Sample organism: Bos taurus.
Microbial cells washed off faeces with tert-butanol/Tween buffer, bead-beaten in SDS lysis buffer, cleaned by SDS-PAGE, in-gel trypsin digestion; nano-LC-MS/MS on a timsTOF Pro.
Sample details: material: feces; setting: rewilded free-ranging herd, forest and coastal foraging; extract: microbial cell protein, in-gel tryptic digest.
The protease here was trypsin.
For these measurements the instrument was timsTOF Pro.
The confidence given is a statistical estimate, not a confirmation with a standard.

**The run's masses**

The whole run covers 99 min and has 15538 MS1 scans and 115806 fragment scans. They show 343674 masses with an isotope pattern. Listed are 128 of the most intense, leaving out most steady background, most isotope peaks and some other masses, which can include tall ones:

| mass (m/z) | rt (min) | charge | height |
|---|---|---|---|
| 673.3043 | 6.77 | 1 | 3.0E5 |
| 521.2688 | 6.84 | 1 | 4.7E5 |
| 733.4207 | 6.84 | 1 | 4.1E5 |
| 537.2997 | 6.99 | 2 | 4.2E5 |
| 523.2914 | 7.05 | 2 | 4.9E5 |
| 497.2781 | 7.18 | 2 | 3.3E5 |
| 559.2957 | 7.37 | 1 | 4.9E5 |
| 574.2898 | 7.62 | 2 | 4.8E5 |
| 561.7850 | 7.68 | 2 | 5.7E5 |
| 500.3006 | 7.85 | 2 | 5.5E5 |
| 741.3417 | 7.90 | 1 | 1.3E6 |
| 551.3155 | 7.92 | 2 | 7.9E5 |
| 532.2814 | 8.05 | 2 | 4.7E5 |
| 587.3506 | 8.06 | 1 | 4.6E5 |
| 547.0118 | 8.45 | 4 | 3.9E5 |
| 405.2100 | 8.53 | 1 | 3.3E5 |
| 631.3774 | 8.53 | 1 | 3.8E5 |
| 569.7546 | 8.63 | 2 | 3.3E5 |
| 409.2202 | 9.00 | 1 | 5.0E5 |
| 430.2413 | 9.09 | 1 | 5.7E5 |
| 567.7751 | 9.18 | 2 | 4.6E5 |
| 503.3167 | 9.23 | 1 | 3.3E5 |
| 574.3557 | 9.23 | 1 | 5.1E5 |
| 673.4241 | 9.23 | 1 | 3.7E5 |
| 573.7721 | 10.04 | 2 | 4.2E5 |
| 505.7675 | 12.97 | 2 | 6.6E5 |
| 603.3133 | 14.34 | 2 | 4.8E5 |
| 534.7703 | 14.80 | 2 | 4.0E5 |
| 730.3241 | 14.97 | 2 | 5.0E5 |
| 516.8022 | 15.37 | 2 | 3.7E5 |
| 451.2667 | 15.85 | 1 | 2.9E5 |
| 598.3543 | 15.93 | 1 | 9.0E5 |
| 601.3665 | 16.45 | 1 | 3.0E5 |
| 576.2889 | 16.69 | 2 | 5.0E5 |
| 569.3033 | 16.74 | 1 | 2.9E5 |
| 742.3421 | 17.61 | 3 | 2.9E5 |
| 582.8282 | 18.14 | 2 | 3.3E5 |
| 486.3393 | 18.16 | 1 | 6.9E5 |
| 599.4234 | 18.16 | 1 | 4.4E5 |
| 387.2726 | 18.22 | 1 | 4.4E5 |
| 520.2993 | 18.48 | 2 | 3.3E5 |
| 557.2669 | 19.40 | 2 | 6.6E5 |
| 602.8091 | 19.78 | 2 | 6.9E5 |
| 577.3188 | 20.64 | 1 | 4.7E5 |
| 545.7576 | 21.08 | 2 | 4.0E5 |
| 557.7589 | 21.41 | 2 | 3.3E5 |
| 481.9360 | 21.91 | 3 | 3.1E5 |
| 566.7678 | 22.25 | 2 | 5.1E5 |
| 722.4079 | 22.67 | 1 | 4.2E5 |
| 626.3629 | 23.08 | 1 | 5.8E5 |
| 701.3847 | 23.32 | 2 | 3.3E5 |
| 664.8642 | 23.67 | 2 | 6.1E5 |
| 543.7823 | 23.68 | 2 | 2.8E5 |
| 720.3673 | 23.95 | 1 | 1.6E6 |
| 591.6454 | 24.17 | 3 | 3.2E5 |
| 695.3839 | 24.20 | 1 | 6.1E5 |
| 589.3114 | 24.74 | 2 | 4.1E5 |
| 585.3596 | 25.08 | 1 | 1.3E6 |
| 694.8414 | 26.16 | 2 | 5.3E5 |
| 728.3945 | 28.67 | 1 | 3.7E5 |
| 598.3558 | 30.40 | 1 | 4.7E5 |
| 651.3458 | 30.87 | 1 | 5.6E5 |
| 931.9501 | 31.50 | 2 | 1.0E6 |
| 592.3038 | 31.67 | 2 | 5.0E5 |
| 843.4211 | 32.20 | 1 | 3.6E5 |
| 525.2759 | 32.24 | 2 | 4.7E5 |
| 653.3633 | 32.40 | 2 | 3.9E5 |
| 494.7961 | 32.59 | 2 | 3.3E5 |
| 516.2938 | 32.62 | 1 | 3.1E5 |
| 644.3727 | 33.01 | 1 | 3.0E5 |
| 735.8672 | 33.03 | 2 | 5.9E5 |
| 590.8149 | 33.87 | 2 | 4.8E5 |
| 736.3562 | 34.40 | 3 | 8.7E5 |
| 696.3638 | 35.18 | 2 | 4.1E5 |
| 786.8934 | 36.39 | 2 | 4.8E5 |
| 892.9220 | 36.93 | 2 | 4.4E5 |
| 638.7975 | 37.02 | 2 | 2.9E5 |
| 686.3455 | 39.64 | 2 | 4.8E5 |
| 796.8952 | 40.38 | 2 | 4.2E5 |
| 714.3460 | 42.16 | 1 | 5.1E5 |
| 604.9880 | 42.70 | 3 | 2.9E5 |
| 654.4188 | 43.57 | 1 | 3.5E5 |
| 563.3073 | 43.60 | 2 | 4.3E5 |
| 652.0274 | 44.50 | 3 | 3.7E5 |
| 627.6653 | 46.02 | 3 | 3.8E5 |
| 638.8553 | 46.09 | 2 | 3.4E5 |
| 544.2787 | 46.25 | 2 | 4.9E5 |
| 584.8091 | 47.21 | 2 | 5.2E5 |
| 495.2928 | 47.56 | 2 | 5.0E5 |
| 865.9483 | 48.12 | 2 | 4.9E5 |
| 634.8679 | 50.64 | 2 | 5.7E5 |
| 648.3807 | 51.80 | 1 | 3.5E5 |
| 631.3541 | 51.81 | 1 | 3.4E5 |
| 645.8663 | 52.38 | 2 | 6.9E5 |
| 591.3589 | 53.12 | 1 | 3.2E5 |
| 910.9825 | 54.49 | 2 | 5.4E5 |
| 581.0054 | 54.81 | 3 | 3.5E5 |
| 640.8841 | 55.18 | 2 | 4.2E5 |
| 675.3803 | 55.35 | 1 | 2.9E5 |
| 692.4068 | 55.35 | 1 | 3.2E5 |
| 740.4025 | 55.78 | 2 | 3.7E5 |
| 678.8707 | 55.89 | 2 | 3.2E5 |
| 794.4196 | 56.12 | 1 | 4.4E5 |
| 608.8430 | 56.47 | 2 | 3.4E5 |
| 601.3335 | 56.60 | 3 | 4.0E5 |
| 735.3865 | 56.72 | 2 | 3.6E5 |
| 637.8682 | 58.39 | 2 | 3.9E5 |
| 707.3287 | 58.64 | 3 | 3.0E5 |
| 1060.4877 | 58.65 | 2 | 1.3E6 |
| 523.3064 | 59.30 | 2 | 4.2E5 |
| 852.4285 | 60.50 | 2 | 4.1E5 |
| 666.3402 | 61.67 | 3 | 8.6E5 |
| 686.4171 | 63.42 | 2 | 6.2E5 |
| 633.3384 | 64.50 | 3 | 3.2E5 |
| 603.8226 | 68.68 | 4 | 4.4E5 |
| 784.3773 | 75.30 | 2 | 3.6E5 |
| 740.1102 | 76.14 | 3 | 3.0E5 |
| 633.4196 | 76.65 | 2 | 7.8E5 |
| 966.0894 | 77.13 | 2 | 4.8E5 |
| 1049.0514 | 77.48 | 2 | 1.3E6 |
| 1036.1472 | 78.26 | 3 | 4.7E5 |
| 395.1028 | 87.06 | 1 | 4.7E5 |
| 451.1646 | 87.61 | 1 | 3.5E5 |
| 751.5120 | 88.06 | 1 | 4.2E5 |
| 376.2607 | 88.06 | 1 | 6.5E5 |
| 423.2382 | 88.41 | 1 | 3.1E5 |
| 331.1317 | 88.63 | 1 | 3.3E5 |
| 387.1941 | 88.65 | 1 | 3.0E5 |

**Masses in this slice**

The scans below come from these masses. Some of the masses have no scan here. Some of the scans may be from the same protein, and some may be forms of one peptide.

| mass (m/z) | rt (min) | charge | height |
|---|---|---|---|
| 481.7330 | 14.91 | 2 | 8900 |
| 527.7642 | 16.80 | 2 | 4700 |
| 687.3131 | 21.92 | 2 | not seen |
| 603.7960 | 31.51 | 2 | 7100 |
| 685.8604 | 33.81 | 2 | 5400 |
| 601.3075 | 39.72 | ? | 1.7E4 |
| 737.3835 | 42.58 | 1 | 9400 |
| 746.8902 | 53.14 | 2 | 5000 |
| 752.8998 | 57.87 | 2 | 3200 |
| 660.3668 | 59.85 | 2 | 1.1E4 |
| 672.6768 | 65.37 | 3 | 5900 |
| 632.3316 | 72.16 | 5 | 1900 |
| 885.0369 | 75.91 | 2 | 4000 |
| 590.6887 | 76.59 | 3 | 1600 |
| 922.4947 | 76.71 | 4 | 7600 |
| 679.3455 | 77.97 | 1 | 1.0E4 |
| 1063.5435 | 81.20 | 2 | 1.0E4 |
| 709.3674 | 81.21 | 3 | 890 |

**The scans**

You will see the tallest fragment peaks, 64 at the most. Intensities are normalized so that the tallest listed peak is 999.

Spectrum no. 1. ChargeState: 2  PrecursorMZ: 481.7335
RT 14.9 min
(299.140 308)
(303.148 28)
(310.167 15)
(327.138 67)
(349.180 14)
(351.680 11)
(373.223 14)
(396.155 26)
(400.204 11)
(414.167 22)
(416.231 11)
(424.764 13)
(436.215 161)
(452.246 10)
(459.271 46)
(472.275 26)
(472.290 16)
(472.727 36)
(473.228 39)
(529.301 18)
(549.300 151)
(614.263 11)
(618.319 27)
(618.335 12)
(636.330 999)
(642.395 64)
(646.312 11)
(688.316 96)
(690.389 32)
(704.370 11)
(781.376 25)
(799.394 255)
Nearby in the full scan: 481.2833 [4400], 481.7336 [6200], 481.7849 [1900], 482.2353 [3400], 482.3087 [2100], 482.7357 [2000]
Matched peaks: y6 at 636.330; a2 at 299.140; y7 at 799.394; y4 at 436.215; y5 at 549.300; b2 at 327.138; parent-NH3++ at 473.228; parent-H2O++ at 472.727; y6-H2O at 618.319; b3-H2O at 396.155; y7-H2O at 781.376; b3 at 414.167; y3 at 349.180; y7++ at 400.204
Peptide: YYSISSSR (99%)

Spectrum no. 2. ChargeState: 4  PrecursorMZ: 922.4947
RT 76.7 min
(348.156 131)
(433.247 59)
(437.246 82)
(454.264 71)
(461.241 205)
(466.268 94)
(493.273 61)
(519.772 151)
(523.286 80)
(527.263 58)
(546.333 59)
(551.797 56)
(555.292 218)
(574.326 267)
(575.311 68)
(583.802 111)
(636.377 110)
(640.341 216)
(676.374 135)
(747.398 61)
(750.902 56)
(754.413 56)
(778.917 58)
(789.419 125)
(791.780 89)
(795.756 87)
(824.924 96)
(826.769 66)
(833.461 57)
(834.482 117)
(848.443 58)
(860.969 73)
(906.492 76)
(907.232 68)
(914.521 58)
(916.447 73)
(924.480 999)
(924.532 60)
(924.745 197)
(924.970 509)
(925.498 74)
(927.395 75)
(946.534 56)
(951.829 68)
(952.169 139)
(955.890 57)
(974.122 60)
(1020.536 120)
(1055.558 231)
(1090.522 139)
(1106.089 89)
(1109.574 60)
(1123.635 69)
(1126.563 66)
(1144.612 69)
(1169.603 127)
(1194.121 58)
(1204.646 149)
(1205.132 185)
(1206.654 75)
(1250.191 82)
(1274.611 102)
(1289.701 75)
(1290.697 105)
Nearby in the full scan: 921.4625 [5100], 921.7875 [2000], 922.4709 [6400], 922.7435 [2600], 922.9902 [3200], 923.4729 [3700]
Matched peaks: y20++ at 1055.558; b12++ at 555.292; b14++ at 640.341; b11++ at 519.772; y23++ at 1204.646; y28+++ iso1 at 952.169; y9 at 1090.522; b17++ at 789.419; b11-H2O at 1020.536; b9 at 834.482; b13++ at 583.802; b28-NH3++ at 1290.697; b26+++ at 795.756; b4 at 437.246; parent-CH4SO++++ at 906.492; y25++ at 1289.701; y15-H2O++ at 860.969; y28+++ at 951.829; b12 at 1109.574; b27+++ at 833.461; y13++ at 750.902
Peptide: HVTVIGGGLM[Oxidation]GAGIAQVAAATGHTVVLVDQTEDILEK (90%)

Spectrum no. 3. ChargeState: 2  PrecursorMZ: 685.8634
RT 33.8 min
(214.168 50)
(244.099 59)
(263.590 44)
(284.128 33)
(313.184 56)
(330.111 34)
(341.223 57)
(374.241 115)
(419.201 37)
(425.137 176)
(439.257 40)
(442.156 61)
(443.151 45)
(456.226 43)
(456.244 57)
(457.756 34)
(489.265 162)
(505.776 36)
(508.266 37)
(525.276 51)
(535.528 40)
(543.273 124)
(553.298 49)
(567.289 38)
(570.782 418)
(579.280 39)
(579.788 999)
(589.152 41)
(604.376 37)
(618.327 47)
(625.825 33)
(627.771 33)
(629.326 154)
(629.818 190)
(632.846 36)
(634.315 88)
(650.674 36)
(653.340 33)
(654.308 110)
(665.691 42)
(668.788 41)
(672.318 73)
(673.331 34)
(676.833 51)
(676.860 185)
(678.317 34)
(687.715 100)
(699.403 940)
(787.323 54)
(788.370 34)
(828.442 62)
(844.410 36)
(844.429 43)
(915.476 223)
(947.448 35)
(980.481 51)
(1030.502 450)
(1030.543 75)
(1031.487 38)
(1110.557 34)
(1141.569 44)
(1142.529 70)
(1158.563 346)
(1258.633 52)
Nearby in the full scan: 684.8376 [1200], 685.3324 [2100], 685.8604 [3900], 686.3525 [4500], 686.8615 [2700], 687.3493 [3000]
Matched peaks: y10++ at 579.788; y6 at 699.403; y9 at 1030.502; y10-H2O++ at 570.782; y10 at 1158.563; y8 at 915.476; parent-H2O++ at 676.860; y4 at 489.265; y11++ at 629.326; b5 at 543.273; y3 at 374.241; b6-H2O at 654.308; b6 at 672.318; y7 at 828.442; b3 at 341.223; b4 at 456.244; internal PLDLN at 553.298; internal PLDL at 439.257; b10 at 1110.557
Peptide: LVQDSEPLDLNK (99%)

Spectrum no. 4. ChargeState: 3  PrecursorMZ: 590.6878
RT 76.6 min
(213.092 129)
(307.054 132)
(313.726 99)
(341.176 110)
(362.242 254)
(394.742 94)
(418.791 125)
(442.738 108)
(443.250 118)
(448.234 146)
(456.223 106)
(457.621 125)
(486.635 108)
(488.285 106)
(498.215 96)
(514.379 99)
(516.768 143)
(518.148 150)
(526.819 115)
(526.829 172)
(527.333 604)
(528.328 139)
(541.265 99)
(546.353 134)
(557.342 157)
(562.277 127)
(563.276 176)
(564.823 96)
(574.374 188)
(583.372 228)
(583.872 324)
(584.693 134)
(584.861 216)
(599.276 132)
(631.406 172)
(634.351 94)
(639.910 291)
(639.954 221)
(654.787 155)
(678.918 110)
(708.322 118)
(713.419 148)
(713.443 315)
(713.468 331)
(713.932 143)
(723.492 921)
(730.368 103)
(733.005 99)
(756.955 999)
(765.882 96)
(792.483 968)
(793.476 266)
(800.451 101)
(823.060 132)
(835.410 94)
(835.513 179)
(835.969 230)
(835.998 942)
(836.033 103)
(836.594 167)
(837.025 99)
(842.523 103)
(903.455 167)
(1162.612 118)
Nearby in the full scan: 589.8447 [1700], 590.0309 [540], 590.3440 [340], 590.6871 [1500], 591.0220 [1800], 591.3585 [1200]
Matched peaks: y13++ at 756.955; y14++ at 792.483; y15++ at 835.998; y6 at 723.492; y10++ iso1 at 583.872; y12++ at 713.443; y11++ at 639.910; y6++ at 362.242; y10++ at 583.372; y10-H2O++ at 574.374; y9++ at 526.829; y11-NH3++ at 631.406; parent-H2O+++ at 584.693; y7++ at 418.791; internal LLSQ[Deamidated] at 443.250; y5++ at 313.726
Peptide: VSASFLLSQ[Deamidated]LPILKPR (95%)

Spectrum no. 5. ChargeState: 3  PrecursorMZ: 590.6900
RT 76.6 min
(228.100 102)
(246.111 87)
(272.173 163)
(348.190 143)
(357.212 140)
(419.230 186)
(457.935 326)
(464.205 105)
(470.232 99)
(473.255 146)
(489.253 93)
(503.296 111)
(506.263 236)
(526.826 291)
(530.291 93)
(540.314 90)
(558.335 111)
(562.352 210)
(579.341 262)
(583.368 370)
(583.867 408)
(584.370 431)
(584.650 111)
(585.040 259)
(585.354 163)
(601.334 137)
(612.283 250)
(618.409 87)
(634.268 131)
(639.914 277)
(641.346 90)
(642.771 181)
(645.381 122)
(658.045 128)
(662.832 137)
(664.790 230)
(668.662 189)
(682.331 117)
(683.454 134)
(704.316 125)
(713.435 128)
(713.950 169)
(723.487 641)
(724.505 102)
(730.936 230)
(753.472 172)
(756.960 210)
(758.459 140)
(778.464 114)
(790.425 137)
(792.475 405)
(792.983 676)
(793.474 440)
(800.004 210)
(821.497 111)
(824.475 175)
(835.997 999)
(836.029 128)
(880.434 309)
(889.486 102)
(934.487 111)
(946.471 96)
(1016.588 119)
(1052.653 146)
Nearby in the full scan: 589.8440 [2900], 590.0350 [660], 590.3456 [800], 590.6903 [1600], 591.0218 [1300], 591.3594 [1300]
Same precursor as scan 4 and at about the same time. The peaks in common include scan 4's y6, y9++, y10++, y11++, y12++, y13++, y14++ and y15++.
Matched peaks: y15++ at 835.997; y14++ iso1 at 792.983; y6 at 723.487; y10++ iso2 at 584.370; y10++ iso1 at 583.867; y14++ at 792.475; y10++ at 583.368; y9++ at 526.826; y11++ at 639.914; y13++ at 756.960; internal ASFL at 419.230; y2 at 272.173; y9 at 1052.653; internal SFL at 348.190; y12++ at 713.435; b9 at 934.487
Peptide: VSASFLLSQ[Deamidated]LPILKPR (95%)

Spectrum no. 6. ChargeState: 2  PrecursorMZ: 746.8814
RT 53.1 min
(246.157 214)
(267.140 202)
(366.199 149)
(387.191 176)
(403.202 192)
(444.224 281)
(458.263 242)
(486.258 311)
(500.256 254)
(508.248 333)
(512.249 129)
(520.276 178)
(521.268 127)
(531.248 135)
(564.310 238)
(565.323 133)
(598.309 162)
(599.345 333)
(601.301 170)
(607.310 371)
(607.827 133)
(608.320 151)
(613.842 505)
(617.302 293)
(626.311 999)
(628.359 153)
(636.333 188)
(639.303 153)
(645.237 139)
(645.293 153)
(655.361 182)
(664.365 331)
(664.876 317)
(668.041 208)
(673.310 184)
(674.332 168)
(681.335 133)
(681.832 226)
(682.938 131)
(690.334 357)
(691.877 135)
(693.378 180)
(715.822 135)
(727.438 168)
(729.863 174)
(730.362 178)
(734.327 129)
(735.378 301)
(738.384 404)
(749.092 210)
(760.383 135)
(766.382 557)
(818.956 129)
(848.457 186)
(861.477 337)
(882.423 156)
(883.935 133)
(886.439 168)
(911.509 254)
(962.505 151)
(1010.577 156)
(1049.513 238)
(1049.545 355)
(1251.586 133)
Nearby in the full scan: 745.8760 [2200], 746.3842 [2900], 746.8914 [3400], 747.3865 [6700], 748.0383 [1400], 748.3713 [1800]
Matched peaks: y10++ at 626.311; y5 at 607.310; y11++ at 690.334; y9 at 1049.545; y4 at 508.248; y6 at 735.378; y10-H2O++ at 617.302; b3 at 444.224; y11-NH3++ at 681.832; y2 at 246.157; y7 at 848.457; b7 at 886.439; b5 at 645.293; y8 at 962.505; b4 at 531.248; y11-H2O++ at 681.335
Peptide: IQW[Oxidation]SNLQVFDAR (90%)

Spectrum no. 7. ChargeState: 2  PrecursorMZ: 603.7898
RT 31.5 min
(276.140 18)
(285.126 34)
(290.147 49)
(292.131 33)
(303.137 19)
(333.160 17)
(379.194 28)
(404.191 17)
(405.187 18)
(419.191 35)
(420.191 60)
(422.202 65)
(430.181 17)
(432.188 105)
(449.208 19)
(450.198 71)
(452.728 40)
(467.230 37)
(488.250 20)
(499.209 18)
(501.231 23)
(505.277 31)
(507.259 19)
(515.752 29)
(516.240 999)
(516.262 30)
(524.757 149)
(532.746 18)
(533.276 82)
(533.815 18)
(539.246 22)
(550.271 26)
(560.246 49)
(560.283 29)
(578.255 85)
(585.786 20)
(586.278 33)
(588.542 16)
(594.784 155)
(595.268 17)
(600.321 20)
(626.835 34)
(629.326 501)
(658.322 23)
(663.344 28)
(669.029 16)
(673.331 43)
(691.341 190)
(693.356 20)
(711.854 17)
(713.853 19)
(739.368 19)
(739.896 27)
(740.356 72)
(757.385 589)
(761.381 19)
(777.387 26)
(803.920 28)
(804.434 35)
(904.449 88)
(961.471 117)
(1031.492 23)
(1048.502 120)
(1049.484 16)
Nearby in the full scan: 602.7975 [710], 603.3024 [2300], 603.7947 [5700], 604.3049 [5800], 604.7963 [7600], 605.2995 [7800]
Matched peaks: y4 at 516.240; y6 at 757.385; y5 at 629.326; b7 at 691.341; parent-H2O++ at 594.784; y9++ at 524.757; y9 at 1048.502; y8 at 961.471; b5-H2O at 432.188; y7 at 904.449; b6 at 578.255; y6-NH3 at 740.356; b5 at 450.198; a5 at 422.202; internal SGFQ at 420.191; b6-H2O at 560.246; y2 at 290.147; b7-H2O at 673.331; y7++ at 452.728; y3 at 419.191; internal SGF at 292.131; y9-H2O++ at 515.752; y10++ at 560.283; y6++ at 379.194; a7 at 663.344; y9-NH3 at 1031.492; y6-H2O at 739.368; y4-NH3 at 499.209; parent-NH3++ at 595.268
Peptide: SASGFQLPEDR (99%)

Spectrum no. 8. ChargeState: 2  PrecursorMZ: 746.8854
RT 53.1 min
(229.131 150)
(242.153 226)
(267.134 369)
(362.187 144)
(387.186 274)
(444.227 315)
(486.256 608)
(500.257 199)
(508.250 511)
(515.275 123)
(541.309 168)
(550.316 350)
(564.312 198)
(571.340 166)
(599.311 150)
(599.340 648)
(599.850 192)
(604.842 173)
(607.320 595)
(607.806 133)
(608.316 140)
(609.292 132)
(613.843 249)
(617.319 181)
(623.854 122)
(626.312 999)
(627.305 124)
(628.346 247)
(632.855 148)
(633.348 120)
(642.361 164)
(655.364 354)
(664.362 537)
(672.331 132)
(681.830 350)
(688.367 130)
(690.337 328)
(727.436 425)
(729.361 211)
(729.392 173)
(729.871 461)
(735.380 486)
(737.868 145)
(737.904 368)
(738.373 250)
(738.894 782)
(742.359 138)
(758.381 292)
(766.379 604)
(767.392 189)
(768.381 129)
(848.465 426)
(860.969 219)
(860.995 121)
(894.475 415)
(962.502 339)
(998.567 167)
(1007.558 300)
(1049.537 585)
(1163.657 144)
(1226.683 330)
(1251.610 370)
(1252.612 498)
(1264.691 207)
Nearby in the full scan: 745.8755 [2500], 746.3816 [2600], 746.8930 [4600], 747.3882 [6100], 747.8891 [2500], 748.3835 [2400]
The same precursor as scan 6 and at about the same time. Shared peaks include that scan's y4, y5, y6, y7, y8, y9, y10++ and y11++.
Matched peaks: y10++ at 626.312; y5 at 607.320; y9 at 1049.537; y4 at 508.250; y10 iso1 at 1252.612; y6 at 735.380; y7 at 848.465; y10 at 1251.610; y11-NH3++ at 681.830; y8 at 962.502; y11++ at 690.337; b3 at 444.227; b6 at 758.381; parent-NH3++ at 738.373; b2 at 242.153; y2-NH3 at 229.131; parent-H2O++ at 737.868
Peptide: IQW[Oxidation]SNLQVFDAR (90%)

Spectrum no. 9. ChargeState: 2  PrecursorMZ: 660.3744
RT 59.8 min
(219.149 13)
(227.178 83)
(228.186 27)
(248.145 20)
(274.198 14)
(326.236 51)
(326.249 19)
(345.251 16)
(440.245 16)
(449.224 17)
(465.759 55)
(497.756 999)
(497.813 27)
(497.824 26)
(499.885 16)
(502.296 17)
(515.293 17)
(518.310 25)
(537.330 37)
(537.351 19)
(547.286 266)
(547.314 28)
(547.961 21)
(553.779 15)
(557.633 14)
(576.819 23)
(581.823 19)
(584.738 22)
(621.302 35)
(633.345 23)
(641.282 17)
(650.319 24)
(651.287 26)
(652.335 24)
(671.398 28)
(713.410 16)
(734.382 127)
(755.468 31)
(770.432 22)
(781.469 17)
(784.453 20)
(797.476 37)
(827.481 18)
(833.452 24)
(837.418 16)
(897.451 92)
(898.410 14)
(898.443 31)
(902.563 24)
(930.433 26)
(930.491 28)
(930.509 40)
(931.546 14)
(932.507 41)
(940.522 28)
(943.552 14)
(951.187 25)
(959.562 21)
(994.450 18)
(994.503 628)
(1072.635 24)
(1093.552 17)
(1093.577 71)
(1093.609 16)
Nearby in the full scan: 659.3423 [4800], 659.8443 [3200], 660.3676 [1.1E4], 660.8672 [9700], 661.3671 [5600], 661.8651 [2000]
Matched peaks: y8++ at 497.756; y8 at 994.503; y9++ at 547.286; y6 at 734.382; y7 at 897.451; b2 at 227.178; y9 at 1093.577; y8-CH4SO++ at 465.759; y8-CH4SO at 930.509; y5 at 621.302; y7-CH4SO at 833.452; b3 at 326.249; y9-CH4SO++ at 515.293; y7++ at 449.224
Peptide: LLVPYLM[Oxidation]EAVR (99%)

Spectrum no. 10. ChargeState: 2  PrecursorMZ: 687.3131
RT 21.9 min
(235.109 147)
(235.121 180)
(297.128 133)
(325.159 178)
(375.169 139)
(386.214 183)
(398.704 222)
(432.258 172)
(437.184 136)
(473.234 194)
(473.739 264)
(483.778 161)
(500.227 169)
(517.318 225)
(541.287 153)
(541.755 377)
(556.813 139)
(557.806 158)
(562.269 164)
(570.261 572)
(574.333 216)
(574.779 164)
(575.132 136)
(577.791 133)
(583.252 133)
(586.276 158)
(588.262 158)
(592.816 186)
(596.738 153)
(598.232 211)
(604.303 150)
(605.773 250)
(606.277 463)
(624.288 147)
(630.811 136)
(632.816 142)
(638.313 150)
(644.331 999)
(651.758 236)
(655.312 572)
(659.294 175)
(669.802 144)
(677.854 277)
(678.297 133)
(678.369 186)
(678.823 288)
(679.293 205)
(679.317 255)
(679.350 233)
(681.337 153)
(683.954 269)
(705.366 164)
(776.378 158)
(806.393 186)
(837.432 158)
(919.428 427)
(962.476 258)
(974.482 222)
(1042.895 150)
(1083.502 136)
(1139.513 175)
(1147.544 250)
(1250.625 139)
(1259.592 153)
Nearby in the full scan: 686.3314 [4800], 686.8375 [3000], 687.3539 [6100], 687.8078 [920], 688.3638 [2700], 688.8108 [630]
Matched peaks: y6 at 644.331; y10++ at 570.261; parent-CH4SO++ at 655.312; y8 at 919.428; y9++ at 541.755; y11++ at 605.773; y10 at 1139.513; y4 at 432.258; b2 at 235.109; b4-H2O at 437.184; b5 at 583.252; parent-H2O++ at 678.297
Peptide: YAGYQM[Oxidation]PDGSIR (99%)

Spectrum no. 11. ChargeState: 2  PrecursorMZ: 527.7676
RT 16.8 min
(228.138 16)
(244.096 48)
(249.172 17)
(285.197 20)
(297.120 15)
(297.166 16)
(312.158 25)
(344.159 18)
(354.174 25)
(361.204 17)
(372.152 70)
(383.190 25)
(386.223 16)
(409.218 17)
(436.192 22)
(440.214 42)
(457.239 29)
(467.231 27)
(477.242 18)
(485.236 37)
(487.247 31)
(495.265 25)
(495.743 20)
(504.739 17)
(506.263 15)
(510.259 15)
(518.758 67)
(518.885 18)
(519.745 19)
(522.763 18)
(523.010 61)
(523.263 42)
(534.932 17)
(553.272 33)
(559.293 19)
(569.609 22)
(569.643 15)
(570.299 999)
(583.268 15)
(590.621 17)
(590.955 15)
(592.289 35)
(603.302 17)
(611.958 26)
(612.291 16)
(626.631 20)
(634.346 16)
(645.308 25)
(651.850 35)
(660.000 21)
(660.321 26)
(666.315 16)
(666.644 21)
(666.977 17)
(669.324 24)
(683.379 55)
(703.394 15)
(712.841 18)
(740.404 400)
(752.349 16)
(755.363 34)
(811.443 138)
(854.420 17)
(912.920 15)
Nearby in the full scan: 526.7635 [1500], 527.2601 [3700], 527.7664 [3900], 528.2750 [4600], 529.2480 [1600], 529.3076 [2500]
Matched peaks: y5 at 570.299; y7 at 740.404; y8 at 811.443; b5 at 372.152; parent-H2O++ at 518.758; y6 at 683.379; b3 at 244.096; b6 at 485.236; y5-NH3 at 553.272; a6 at 457.239; b6-H2O at 467.231; b8 at 669.324; a5 at 344.159; b4-H2O at 297.120
Peptide: DGAAGLPSNPR (99%)

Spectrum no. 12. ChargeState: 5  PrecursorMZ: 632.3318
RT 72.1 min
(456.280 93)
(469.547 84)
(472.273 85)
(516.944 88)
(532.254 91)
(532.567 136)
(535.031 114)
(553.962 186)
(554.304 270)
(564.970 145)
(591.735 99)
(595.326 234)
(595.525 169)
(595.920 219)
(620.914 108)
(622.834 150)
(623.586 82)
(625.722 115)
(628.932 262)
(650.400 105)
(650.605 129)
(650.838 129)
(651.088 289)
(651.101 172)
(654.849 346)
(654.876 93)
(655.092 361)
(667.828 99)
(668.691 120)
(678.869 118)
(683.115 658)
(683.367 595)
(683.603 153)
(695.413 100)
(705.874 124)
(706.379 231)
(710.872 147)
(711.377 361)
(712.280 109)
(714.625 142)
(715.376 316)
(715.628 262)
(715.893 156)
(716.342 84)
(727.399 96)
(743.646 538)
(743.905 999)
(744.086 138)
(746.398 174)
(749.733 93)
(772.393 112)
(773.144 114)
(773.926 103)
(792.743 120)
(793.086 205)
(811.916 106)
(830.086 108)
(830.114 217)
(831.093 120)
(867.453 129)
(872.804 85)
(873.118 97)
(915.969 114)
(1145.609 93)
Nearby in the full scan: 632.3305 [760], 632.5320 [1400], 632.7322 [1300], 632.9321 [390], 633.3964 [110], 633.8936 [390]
Matched peaks: no assignments
Peptide: none found

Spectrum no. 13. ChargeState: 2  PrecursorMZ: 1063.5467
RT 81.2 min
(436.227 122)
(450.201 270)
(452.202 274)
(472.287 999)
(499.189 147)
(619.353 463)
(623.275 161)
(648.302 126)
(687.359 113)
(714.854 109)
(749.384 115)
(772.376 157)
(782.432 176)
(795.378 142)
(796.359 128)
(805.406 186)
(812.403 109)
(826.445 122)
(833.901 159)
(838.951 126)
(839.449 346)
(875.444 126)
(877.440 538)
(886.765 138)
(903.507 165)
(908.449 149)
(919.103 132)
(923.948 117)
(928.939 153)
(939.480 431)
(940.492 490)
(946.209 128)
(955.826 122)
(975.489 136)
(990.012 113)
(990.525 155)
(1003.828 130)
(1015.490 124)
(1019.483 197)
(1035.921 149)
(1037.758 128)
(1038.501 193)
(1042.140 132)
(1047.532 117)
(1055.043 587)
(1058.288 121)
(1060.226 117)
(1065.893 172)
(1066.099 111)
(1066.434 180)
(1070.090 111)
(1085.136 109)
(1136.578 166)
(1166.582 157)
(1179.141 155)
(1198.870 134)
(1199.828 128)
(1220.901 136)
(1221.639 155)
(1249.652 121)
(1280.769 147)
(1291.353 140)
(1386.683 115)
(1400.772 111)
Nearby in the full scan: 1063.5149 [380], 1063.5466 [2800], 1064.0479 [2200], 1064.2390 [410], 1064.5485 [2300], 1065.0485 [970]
Matched peaks: y4 at 472.287; parent-NH3++ at 1055.043; y7 at 877.440; y5 at 619.353; y16++ at 939.480; b4 at 450.201; b9-H2O at 1019.483; b10 at 1136.578; y8 at 990.525; b8 at 908.449; b7 at 795.378; b6 at 648.302; y14++ at 838.951; b11 at 1249.652; y17++ at 990.012
Peptide: FTNSPTFLEVLEEFPSLR (99%)

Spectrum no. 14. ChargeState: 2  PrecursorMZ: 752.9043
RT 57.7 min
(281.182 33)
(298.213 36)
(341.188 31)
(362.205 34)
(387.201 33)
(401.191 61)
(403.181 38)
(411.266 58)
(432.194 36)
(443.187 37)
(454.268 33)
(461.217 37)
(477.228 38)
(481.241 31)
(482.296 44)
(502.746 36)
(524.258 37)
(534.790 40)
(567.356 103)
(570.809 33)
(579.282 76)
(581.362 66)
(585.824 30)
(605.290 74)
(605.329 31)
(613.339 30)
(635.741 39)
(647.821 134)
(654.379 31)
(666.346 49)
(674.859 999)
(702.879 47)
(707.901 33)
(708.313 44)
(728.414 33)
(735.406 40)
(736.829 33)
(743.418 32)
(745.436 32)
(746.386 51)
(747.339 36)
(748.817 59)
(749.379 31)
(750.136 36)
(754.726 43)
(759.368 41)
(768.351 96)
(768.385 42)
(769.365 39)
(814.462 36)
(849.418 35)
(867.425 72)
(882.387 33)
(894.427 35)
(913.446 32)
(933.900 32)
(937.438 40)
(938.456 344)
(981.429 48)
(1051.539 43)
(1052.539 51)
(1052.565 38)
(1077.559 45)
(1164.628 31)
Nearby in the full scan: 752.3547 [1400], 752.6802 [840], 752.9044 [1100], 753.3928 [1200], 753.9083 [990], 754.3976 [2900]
Matched peaks: no assignments
Peptide: unassigned

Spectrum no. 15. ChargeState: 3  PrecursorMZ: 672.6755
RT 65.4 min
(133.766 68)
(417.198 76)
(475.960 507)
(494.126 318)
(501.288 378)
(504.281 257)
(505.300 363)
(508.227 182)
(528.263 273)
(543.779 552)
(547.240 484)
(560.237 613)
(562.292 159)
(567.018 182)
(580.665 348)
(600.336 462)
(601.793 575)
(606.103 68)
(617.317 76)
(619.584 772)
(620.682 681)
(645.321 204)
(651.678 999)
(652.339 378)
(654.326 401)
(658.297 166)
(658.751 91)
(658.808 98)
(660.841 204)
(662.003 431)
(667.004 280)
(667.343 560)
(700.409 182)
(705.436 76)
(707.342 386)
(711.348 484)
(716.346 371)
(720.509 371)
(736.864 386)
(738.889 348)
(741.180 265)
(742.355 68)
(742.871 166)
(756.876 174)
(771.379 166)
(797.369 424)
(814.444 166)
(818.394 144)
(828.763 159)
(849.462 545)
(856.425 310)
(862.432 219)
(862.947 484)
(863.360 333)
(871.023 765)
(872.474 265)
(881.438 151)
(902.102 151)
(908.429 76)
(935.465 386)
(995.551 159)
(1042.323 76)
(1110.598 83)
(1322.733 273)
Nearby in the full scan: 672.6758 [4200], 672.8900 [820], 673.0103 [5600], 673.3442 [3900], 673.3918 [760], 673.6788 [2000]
Matched peaks: b10++ at 601.793; parent-NH3+++ iso1 at 667.343; b12++ at 707.342; b16++ at 935.465; parent-NH3+++ at 667.004; b9++ at 528.263; y4 at 504.281; y6 at 700.409; b13++ at 756.876; b6 at 658.297; b7 at 771.379; y7 at 814.444; b11++ at 658.808; b8 at 908.429
Peptide: [Gln->pyro-Glu]-QDRFAGLHFFNPVPLM[Oxidation]K (99%)

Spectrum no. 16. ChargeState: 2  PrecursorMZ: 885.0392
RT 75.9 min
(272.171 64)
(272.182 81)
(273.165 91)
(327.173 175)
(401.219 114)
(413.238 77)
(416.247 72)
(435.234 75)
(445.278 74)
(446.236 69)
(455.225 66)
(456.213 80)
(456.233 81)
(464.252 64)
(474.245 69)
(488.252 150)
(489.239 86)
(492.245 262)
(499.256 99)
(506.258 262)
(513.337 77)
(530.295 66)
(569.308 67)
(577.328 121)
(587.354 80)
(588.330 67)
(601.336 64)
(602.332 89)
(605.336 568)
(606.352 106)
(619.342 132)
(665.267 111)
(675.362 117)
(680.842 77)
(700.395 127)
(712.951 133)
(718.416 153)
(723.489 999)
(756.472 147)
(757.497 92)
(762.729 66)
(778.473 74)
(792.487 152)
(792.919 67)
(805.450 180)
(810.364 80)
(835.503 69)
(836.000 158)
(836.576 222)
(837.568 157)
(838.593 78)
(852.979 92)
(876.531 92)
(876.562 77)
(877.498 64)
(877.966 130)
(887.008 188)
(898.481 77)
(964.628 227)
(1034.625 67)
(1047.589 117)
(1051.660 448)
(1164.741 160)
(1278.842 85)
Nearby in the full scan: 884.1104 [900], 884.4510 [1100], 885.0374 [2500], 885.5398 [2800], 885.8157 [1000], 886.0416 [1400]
Against scan 4, this peptide measures about 0.98 Da lighter. The peaks in common include scan 4's y6. Moved by the same mass, divided by the ion's charge: scan 4's y12++ to 712.951, y13++ to 756.472, y15++ to 835.503.
Matched peaks: y6 at 723.489; b6 at 605.336; y9 at 1051.660; b5 at 492.245; y8 at 964.628; y7 at 836.576; b8 at 805.450; y10 at 1164.741; b7 at 718.416; y13++ at 756.472; y12++ at 712.951; b7-H2O at 700.395; parent-NH3++ at 876.531; y15++ at 835.503; y9-NH3 at 1034.625; y2 at 272.171; a5 at 464.252
Peptide: VSASFLLSQLPILKPR (99%)

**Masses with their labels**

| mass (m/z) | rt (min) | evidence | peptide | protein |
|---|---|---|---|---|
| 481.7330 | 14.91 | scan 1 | YYSISSSR | NOS2 |
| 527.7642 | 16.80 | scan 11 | DGAAGLPSNPR | NOS2 |
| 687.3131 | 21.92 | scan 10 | YAGYQM[Oxidation]PDGSIR | NOS2 |
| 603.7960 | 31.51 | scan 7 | SASGFQLPEDR | NOS2 |
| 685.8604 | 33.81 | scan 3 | LVQDSEPLDLNK | NOS2 |
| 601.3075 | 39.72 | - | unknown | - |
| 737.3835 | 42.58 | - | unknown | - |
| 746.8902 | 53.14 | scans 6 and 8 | IQW[Oxidation]SNLQVFDAR | NOS2 |
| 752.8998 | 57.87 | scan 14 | unknown | - |
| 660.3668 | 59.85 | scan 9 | LLVPYLM[Oxidation]EAVR | HADH |
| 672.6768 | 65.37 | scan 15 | [Gln->pyro-Glu]-QDRFAGLHFFNPVPLM[Oxidation]K | HADH |
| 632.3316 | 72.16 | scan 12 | unknown | - |
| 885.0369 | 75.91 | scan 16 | VSASFLLSQLPILKPR | NOS2 |
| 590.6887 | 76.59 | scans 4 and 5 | VSASFLLSQ[Deamidated]LPILKPR | NOS2 |
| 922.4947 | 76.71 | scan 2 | HVTVIGGGLM[Oxidation]GAGIAQVAAATGHTVVLVDQTEDILEK | HADH |
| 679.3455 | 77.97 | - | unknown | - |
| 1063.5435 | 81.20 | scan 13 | FTNSPTFLEVLEEFPSLR | NOS2 |
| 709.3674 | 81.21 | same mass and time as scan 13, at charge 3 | FTNSPTFLEVLEEFPSLR | NOS2 |

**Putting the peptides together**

- Scans 1, 3, 4, 5, 6, 7, 8, 10, 11, 13 and 16: 8 peptides of Nitric oxide synthase, inducible (NOS2, Q27995). These scans cover residues 204-215, 267-278, 711-722, 873-914, 963-973 and 1139-1149 of its 1156 residues.
- Scans 2, 9 and 15: 3 peptides of Hydroxyacyl-coenzyme A dehydrogenase, mitochondrial (HADH, F1N338). These scans cover residues 29-65, 163-179 and 222-232 of its 314 residues.